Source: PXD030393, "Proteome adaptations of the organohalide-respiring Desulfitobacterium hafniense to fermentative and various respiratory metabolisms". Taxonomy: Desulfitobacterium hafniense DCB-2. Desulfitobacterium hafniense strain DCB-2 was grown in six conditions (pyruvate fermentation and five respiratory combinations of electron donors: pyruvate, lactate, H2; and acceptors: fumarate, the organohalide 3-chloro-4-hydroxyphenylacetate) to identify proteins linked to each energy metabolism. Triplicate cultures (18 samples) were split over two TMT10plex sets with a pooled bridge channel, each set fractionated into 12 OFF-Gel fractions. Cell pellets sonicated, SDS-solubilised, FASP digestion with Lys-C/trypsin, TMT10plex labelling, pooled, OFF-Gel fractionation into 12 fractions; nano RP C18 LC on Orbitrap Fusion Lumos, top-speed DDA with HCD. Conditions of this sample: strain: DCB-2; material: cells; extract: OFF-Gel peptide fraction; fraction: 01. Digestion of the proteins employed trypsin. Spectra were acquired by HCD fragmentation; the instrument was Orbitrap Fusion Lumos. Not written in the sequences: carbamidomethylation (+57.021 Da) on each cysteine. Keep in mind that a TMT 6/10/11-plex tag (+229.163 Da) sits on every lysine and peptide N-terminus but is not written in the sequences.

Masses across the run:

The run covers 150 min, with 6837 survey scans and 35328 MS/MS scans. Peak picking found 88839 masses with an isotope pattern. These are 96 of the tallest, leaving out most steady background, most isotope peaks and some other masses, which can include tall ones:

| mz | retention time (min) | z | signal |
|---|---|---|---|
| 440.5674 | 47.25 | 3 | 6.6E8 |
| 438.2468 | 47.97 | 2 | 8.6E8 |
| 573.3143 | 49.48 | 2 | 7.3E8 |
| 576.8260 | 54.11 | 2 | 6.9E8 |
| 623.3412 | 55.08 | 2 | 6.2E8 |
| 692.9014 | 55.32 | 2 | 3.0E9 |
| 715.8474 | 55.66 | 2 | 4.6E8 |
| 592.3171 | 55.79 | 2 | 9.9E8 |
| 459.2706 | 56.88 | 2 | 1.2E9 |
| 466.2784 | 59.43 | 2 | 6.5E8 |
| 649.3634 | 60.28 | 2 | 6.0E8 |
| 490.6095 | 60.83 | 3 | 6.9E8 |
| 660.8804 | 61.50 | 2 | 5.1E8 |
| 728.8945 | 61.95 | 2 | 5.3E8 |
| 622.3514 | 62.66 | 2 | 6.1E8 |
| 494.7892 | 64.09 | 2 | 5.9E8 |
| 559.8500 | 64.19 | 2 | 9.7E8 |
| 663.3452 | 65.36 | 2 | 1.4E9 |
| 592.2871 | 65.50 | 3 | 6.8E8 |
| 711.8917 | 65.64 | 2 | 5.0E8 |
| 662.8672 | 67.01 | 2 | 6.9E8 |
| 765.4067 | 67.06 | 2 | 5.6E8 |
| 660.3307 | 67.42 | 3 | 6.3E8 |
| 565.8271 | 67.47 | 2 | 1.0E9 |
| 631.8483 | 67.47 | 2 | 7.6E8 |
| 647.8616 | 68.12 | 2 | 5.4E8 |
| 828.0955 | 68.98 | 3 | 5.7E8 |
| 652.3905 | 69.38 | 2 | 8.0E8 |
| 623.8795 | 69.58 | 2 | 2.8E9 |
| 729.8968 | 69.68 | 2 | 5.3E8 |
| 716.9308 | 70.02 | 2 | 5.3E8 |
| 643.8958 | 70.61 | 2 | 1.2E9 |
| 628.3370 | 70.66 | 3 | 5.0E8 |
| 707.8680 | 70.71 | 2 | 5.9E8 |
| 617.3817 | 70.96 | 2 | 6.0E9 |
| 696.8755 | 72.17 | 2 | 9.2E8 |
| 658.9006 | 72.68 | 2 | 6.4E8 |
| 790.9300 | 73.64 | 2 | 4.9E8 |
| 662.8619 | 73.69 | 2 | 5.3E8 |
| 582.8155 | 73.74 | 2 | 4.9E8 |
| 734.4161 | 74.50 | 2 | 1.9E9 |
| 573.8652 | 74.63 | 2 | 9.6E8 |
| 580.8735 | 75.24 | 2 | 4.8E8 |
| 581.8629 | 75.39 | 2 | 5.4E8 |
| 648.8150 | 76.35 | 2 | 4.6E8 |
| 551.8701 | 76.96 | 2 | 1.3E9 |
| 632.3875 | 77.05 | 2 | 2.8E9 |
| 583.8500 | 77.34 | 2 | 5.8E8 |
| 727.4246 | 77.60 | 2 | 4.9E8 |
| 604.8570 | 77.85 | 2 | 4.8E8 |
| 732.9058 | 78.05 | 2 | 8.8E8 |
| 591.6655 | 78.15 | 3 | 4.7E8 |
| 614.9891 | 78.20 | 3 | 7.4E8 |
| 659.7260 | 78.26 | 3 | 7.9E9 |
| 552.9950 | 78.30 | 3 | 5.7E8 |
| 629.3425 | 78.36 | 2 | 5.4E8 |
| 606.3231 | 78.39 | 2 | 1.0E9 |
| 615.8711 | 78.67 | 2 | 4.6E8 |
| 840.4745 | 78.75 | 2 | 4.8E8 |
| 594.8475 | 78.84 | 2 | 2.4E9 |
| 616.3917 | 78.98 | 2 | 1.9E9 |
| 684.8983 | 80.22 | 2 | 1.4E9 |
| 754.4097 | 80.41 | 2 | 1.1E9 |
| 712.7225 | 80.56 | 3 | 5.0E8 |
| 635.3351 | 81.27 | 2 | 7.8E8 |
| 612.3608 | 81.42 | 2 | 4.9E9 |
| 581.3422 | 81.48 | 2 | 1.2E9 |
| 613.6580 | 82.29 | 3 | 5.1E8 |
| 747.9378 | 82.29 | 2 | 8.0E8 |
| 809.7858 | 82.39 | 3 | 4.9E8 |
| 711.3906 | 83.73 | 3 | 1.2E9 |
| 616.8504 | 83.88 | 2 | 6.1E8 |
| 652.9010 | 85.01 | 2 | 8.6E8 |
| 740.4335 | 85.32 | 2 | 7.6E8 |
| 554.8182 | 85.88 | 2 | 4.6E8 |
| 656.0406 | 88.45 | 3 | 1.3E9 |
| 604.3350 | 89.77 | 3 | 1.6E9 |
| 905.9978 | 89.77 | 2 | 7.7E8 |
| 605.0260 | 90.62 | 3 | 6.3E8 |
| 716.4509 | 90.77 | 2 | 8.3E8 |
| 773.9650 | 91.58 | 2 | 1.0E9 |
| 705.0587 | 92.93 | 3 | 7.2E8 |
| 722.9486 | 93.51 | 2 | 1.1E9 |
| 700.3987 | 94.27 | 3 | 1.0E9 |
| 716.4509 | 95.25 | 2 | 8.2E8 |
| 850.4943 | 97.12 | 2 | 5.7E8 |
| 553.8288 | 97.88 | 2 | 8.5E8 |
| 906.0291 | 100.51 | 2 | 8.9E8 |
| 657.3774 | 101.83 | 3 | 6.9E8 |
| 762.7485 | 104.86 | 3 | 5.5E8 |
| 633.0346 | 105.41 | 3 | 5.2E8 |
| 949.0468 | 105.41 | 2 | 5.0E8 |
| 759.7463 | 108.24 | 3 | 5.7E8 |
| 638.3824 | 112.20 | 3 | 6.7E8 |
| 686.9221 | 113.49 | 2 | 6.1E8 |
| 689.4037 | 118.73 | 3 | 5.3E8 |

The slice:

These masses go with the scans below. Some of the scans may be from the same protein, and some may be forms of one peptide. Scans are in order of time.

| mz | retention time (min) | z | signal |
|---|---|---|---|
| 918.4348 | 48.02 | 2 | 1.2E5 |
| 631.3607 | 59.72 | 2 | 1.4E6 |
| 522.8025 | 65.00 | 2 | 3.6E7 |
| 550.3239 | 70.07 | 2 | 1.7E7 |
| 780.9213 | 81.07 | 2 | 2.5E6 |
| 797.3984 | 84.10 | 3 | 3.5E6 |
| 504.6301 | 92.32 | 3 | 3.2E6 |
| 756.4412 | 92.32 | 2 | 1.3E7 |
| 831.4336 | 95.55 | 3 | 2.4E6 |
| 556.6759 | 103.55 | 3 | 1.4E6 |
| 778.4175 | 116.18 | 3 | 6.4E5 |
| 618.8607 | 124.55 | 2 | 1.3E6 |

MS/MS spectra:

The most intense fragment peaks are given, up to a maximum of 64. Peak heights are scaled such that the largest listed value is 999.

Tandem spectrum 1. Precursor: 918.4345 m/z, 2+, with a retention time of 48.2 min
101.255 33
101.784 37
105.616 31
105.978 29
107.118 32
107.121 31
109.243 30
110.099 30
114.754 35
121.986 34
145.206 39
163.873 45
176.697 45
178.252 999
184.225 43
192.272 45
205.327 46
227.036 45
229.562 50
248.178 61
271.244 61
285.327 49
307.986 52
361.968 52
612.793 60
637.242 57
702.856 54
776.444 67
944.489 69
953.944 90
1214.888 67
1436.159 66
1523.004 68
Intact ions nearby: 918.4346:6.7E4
Shortlist: unknown

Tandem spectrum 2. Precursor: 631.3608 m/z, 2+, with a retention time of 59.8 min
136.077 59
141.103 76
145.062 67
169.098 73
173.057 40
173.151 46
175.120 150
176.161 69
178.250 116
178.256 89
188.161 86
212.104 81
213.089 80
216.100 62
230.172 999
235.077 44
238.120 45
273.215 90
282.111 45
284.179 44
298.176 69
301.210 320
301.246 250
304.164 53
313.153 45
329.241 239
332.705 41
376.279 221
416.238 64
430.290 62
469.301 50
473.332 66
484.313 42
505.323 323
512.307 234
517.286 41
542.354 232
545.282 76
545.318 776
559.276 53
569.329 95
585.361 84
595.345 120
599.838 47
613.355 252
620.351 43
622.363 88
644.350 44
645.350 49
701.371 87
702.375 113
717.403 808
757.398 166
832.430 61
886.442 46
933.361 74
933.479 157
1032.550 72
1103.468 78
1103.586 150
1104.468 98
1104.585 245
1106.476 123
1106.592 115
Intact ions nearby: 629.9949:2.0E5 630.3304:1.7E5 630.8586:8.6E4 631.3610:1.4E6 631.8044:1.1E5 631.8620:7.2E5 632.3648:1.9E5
Shortlist: {"VTDPDEK": "very high"}
From: histidine kinase (Dhaf_0916, B8FY92)
Fragment ions: 376.279 y1, 505.323 y2, 620.351 y3, 717.403 y4, 832.430 y5, 933.479 y6, 329.241 b1, 430.290 b2, 545.318 b3, 757.398 b5, 886.442 b6, 301.246 a1, 230.172 intact tag

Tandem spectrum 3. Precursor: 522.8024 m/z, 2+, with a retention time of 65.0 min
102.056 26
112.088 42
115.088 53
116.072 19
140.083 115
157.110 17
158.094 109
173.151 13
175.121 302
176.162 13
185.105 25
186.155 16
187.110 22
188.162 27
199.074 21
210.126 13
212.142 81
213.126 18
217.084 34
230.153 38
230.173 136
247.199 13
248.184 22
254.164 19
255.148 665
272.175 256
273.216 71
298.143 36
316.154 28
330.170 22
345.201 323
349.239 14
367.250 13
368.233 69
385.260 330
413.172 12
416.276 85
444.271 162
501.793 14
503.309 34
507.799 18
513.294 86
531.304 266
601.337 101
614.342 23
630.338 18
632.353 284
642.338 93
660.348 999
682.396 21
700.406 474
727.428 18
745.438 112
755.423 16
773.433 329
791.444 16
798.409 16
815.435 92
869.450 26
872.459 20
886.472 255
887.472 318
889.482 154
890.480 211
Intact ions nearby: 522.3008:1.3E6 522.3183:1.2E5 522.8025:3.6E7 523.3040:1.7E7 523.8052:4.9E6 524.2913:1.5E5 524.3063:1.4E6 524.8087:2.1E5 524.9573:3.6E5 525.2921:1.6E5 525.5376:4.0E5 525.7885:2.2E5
Shortlist: {"DVSELPR": "very high"}
From: Acetolactate synthase (Dhaf_3617, B8FQU7)
Fragment ions: 175.121 y1, 272.175 y2, 385.260 y3, 601.337 y5, 700.406 y6, 345.201 b1, 444.271 b2, 531.304 b3, 660.348 b4, 773.433 b5, 157.110 y1-H2O, 158.094 y1-NH3, 254.164 y2-H2O, 255.148 y2-NH3, 367.250 y3-H2O, 368.233 y3-NH3, 682.396 y6-H2O, 513.294 b3-H2O, 642.338 b4-H2O, 755.423 b5-H2O, 416.276 a2, 503.309 a3, 632.353 a4, 745.438 a5, 187.110 int. VS, 199.074 int. SE-H2O, 217.084 int. SE, 298.143 int. VSE-H2O, 316.154 int. VSE, 330.170 int. SEL, 102.056 immonium E, 112.088 immonium R-NH3, 230.173 intact tag

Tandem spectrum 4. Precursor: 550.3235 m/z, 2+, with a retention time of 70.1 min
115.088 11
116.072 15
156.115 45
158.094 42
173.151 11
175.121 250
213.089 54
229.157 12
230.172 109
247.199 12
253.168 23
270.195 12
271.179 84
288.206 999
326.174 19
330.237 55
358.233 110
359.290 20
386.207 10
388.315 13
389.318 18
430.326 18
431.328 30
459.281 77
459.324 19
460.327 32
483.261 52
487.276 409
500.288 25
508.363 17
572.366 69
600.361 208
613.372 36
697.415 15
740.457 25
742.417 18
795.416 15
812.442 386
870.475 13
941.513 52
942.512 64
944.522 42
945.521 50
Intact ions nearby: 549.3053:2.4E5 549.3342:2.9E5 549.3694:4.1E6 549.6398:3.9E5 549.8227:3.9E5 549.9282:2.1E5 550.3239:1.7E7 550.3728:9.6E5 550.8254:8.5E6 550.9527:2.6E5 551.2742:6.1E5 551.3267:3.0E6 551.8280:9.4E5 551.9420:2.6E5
Shortlist: {"QEIPDIR": "very high"}
From: Ribosomal protein uS12 methylthiotransferase RimO (rimO, Q24W37)
Fragment ions: 175.121 y1, 288.206 y2, 500.288 y4, 613.372 y5, 742.417 y6, 358.233 b1, 487.276 b2, 600.361 b3, 697.415 b4, 812.442 b5, 158.094 y1-NH3, 270.195 y2-H2O, 271.179 y2-NH3, 386.207 y3-NH3, 483.261 y4-NH3, 795.416 b5-NH3, 330.237 a1, 459.281 a2, 572.366 a3, 213.089 int. PD, 326.174 int. IPD, 230.172 intact tag

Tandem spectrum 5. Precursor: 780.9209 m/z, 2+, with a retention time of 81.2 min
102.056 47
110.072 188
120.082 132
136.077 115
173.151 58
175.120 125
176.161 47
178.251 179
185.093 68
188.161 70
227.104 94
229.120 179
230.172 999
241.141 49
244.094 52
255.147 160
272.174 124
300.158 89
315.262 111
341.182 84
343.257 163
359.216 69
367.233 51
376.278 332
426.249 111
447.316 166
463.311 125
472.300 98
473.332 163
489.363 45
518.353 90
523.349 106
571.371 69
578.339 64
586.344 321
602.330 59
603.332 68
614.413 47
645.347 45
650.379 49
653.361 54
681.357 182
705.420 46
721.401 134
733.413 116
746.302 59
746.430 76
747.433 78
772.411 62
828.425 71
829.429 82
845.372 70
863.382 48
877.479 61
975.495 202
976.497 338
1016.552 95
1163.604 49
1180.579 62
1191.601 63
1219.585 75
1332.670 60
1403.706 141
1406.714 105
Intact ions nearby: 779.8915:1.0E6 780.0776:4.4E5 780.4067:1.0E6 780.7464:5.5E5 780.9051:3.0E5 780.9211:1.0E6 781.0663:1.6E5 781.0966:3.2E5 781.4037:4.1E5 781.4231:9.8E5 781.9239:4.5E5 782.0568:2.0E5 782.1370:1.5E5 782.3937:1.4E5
Shortlist: {"LQDFPESGSVPR": "very high"}
From: Plasmid stabilization system (Dhaf_1691, B8FPS3)
Fragment ions: 175.120 y1, 272.174 y2, 602.330 y6, 828.425 y8, 975.495 y9, 343.257 b1, 586.344 b3, 733.413 b4, 255.147 y2-NH3, 315.262 a1, 705.420 a4, 772.411 parent-NH3^2, 341.182 int. GSVP, 102.056 immonium E, 120.082 immonium F, 230.172 intact tag

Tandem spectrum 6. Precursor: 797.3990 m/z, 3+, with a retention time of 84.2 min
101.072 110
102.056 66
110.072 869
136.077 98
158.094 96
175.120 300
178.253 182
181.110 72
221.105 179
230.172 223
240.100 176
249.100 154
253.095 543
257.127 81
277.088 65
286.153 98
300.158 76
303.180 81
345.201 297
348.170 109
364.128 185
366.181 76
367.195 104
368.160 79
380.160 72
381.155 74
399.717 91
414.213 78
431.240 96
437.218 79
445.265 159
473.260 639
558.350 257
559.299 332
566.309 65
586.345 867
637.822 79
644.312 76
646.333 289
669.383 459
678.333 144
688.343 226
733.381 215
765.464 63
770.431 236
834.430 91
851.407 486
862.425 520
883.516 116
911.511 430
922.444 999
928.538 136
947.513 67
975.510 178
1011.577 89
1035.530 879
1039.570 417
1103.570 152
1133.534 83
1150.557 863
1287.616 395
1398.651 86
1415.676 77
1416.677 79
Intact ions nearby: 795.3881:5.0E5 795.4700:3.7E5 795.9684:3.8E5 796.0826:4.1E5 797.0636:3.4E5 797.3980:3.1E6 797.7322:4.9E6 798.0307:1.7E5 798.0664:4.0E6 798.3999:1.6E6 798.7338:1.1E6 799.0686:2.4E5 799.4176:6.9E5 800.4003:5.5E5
Shortlist: {"DQLM[+15.9949]ELQHDIAYEQQQR": "very high"}
From: Ribosomal protein uS12 methylthiotransferase RimO (rimO, Q24W37)
Fragment ions: 175.120 y1, 303.180 y2, 431.240 y3, 559.299 y4, 688.343 y5, 851.407 y6, 922.444 y7, 1035.530 y8, 1150.557 y9, 1287.616 y10, 644.312 y10^2, 1415.676 y11, 345.201 b1, 473.260 b2, 586.345 b3, 733.381 b4, 862.425 b5, 975.510 b6, 1103.570 b7, 678.333 b9^2, 158.094 y1-NH3, 286.153 y2-NH3, 414.213 y3-NH3, 1133.534 y9-NH3, 1398.651 y11-NH3, 669.383 b4-CH4SO, 911.511 b6-CH4SO, 1039.570 b7-CH4SO, 445.265 a2, 558.350 a3, 834.430 a5, 947.513 a6, 253.095 int. HD, 257.127 int. QQ, 277.088 int. M[+15.9949]E, 300.158 int. DIA, 366.181 int. HDI, 381.155 int. QHD, 437.218 int. HDIA, 101.072 immonium Q, 102.056 immonium E, 110.072 immonium H, 136.077 immonium Y, 230.172 intact tag, 1416.677 y11 13C

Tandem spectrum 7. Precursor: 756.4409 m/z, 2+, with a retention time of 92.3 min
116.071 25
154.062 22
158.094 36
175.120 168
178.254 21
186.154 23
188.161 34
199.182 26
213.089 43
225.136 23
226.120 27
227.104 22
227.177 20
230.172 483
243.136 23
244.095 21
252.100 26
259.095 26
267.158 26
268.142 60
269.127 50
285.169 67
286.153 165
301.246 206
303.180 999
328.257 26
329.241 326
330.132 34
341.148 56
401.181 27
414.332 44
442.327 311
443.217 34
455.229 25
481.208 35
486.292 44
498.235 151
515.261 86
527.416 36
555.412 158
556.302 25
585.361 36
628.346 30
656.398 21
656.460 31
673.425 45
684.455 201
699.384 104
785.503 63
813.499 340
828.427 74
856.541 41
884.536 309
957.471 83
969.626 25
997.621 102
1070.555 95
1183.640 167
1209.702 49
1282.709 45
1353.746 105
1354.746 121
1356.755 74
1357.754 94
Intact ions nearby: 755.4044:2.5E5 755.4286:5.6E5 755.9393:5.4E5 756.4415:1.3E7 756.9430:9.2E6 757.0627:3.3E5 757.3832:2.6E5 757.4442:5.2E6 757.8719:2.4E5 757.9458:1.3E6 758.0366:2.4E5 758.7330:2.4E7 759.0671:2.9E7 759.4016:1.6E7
Shortlist: {"VLIEEALPDQR": "very high"}
From: Ribosomal protein uS12 methylthiotransferase RimO (rimO, Q24W37)
Fragment ions: 175.120 y1, 303.180 y2, 515.261 y4, 628.346 y5, 699.384 y6, 828.427 y7, 957.471 y8, 1070.555 y9, 1183.640 y10, 329.241 b1, 442.327 b2, 555.412 b3, 684.455 b4, 813.499 b5, 884.536 b6, 997.621 b7, 1209.702 b9, 158.094 y1-NH3, 285.169 y2-H2O, 286.153 y2-NH3, 401.181 y3-NH3, 498.235 y4-NH3, 301.246 a1, 414.332 a2, 527.416 a3, 656.460 a4, 785.503 a5, 856.541 a6, 969.626 a7, 199.182 int. LI-CO, 213.089 int. PD, 227.177 int. LI, 243.136 int. IE, 244.095 int. DQ, 259.095 int. EE, 330.132 int. EEA, 341.148 int. PDQ, 443.217 int. IEEA, 230.172 intact tag

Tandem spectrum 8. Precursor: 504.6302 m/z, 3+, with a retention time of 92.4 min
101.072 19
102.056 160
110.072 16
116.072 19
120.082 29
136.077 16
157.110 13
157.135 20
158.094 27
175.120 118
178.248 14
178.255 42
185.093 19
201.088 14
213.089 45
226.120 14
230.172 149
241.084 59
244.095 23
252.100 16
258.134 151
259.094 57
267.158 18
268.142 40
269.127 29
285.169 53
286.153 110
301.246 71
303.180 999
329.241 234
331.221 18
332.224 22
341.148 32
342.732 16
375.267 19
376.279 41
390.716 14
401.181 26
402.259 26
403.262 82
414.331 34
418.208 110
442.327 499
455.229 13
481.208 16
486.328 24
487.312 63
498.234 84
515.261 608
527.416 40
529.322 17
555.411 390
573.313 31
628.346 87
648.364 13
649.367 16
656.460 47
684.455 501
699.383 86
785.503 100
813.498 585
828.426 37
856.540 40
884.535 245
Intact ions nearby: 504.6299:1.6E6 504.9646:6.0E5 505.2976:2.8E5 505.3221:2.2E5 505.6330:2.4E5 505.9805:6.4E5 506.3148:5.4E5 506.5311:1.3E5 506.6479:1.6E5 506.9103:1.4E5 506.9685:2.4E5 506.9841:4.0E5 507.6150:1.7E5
The same neutral mass as scan 7, at another charge and at about the same time. Shared peaks include that scan's b5, b6, y1, y2, y4, y5, y6 and y7.
Shortlist: {"VLIEEALPDQR": "very high"}
From: Ribosomal protein uS12 methylthiotransferase RimO (rimO, Q24W37)
Fragment ions: 175.120 y1, 303.180 y2, 418.208 y3, 515.261 y4, 258.134 y4^2, 628.346 y5, 699.383 y6, 828.426 y7, 329.241 b1, 442.327 b2, 555.411 b3, 684.455 b4, 813.498 b5, 884.535 b6, 157.110 y1-H2O, 158.094 y1-NH3, 285.169 y2-H2O, 286.153 y2-NH3, 401.181 y3-NH3, 498.234 y4-NH3, 301.246 a1, 414.331 a2, 527.416 a3, 656.460 a4, 785.503 a5, 856.540 a6, 185.093 int. PD-CO, 201.088 int. EA, 213.089 int. PD, 241.084 int. EE-H2O, 244.095 int. DQ, 259.094 int. EE, 341.148 int. PDQ, 101.072 immonium Q, 102.056 immonium E, 230.172 intact tag

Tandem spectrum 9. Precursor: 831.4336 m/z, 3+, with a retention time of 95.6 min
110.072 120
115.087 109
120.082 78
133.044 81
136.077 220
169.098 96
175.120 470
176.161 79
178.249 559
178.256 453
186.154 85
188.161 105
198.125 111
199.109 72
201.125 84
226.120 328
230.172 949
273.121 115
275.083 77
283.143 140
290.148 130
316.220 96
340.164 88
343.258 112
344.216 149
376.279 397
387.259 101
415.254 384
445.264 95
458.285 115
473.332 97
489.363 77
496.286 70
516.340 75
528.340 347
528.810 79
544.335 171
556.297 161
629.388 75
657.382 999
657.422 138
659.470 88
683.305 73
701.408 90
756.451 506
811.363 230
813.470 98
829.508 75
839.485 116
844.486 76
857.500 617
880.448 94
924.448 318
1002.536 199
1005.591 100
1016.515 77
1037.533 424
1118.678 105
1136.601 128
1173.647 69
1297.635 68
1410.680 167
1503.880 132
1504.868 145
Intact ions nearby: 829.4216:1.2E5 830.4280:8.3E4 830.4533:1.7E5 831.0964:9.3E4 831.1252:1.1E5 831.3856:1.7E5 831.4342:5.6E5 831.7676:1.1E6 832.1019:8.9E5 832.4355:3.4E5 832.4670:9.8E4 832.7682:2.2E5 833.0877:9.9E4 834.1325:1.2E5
Shortlist: {"NALEVTPQGGCVIIQTYEDR": "very high"}
From: histidine kinase (Dhaf_0916, B8FY92)
Fragment ions: 175.120 y1, 290.148 y2, 683.305 y5, 811.363 y6, 924.448 y7, 1037.533 y8, 1136.601 y9, 1410.680 y12, 344.216 b1, 415.254 b2, 528.340 b3, 657.382 b4, 756.451 b5, 857.500 b6, 273.121 y2-NH3, 839.485 b6-H2O, 316.220 a1, 387.259 a2, 629.388 a4, 829.508 a6, 198.125 int. PQ-CO, 199.109 int. TP, 201.125 int. VT, 226.120 int. PQ, 275.083 int. GGC, 283.143 int. PQG, 340.164 int. PQGG, 133.044 immonium C(cam), 136.077 immonium Y, 230.172 intact tag

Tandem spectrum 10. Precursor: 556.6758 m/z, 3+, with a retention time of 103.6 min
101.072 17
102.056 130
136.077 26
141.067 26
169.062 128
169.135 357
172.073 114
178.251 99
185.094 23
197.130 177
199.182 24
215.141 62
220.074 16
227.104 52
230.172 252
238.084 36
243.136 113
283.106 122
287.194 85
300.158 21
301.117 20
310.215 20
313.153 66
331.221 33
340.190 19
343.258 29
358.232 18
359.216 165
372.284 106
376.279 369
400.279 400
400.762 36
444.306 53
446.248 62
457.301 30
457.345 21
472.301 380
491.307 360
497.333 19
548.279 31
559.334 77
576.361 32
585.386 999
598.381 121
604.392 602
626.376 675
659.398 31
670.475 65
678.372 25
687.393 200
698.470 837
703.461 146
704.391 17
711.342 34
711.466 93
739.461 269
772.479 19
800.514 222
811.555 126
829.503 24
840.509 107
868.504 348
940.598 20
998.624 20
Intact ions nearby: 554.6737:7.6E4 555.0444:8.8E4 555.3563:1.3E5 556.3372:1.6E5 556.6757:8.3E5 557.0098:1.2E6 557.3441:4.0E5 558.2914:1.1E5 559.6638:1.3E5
Shortlist: {"GLPELEPVLDK": "very high"}
From: histidine kinase (Dhaf_0916, B8FY92)
Fragment ions: 376.279 y1, 491.307 y2, 604.392 y3, 703.461 y4, 800.514 y5, 400.762 y5^2, 287.194 b1, 400.279 b2, 497.333 b3, 626.376 b4, 739.461 b5, 868.504 b6, 372.284 a2, 598.381 a4, 711.466 a5, 840.509 a6, 310.215 int. PVL, 340.190 int. LPE, 102.056 immonium E, 230.172 intact tag

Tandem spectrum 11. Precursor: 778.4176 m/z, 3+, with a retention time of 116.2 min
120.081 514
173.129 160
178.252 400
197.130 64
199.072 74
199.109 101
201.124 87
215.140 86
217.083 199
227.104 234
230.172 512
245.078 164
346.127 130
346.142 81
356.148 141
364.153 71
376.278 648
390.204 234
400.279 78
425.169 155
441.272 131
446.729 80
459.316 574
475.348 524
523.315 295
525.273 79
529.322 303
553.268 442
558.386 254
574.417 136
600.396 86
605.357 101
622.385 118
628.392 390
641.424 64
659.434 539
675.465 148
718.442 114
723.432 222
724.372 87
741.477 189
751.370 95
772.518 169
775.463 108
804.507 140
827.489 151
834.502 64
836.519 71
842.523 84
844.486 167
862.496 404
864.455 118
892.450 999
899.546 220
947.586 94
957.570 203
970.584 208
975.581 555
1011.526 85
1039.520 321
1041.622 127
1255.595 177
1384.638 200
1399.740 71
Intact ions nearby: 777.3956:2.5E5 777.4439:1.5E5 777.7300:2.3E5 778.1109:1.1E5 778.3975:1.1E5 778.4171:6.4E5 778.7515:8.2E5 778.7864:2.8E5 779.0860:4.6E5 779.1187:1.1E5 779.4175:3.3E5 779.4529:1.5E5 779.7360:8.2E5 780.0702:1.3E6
Shortlist: {"CYPELFTDELITVM[+15.9949]K": "very high"}
From: Ribosomal protein uS12 methylthiotransferase RimO (rimO, Q24W37)
Fragment ions: 376.278 y1, 523.315 y2, 622.385 y3, 723.432 y4, 836.519 y5, 390.204 b1, 553.268 b2, 892.450 b5, 1039.520 b6, 1255.595 b8, 1384.638 b9, 459.316 y2-CH4SO, 558.386 y3-CH4SO, 605.357 y3-NH3, 659.434 y4-CH4SO, 772.518 y5-CH4SO, 525.273 a2, 864.455 a5, 1011.526 a6, 346.127 int. TDE, 346.142 int. FTD-H2O, 364.153 int. FTD, 120.081 immonium F, 230.172 intact tag

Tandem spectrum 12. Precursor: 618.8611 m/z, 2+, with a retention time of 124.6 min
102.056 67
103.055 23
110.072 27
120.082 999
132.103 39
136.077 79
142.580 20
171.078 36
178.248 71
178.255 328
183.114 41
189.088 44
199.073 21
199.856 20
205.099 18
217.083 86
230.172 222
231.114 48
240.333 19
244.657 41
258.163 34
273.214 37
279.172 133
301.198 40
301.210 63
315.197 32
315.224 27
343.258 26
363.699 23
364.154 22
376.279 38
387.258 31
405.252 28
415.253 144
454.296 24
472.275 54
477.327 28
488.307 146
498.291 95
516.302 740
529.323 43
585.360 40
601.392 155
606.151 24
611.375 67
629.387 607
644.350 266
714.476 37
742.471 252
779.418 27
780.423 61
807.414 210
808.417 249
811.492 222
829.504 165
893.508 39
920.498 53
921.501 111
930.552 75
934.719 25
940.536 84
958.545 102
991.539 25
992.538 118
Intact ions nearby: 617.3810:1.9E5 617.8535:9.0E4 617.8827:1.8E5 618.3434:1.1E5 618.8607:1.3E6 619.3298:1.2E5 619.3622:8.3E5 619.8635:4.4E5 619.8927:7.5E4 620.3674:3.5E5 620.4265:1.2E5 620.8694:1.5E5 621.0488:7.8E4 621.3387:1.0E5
Shortlist: {"ANTIISEFL": "very high"}
From: histidine kinase (Dhaf_0916, B8FY92)
Fragment ions: 132.103 y1, 279.172 y2, 301.210 b1, 415.253 b2, 516.302 b3, 629.387 b4, 742.471 b5, 829.504 b6, 958.545 b7, 498.291 b3-H2O, 611.375 b4-H2O, 811.492 b6-H2O, 940.536 b7-H2O, 273.214 a1, 387.258 a2, 488.307 a3, 601.392 a4, 714.476 a5, 930.552 a7, 189.088 int. SE-CO, 199.073 int. SE-H2O, 217.083 int. SE, 364.154 int. SEF, 102.056 immonium E, 120.082 immonium F, 230.172 intact tag

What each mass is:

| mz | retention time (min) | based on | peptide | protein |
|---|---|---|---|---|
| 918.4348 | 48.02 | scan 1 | unknown | - |
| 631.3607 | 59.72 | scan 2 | VTDPDEK | histidine kinase (B8FY92) |
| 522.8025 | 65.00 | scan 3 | DVSELPR | Acetolactate synthase (B8FQU7) |
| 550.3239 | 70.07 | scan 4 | QEIPDIR | rimO |
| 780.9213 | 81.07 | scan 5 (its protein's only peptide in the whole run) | LQDFPESGSVPR | Plasmid stabilization system (B8FPS3) (rests on one peptide) |
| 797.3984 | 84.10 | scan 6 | DQLM[+15.9949]ELQHDIAYEQQQR | rimO |
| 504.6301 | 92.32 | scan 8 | VLIEEALPDQR | rimO |
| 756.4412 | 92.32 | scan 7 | VLIEEALPDQR | rimO |
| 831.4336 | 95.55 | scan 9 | NALEVTPQGGCVIIQTYEDR | histidine kinase (B8FY92) |
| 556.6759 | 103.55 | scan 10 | GLPELEPVLDK | histidine kinase (B8FY92) |
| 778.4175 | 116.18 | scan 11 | CYPELFTDELITVM[+15.9949]K | rimO |
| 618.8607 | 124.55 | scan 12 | ANTIISEFL | histidine kinase (B8FY92) |

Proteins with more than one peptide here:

- Scans 2, 9, 10 and 12: 4 peptides of histidine kinase (Dhaf_0916, B8FY92). These scans cover residues 226-236, 407-413, 426-434 and 498-517 of its 599 residues.
- Scans 4, 6, 7, 8 and 11: 4 peptides of Ribosomal protein uS12 methylthiotransferase RimO (rimO, Q24W37). These scans cover residues 239-253, 295-301, 363-379 and 387-397 of its 445 residues.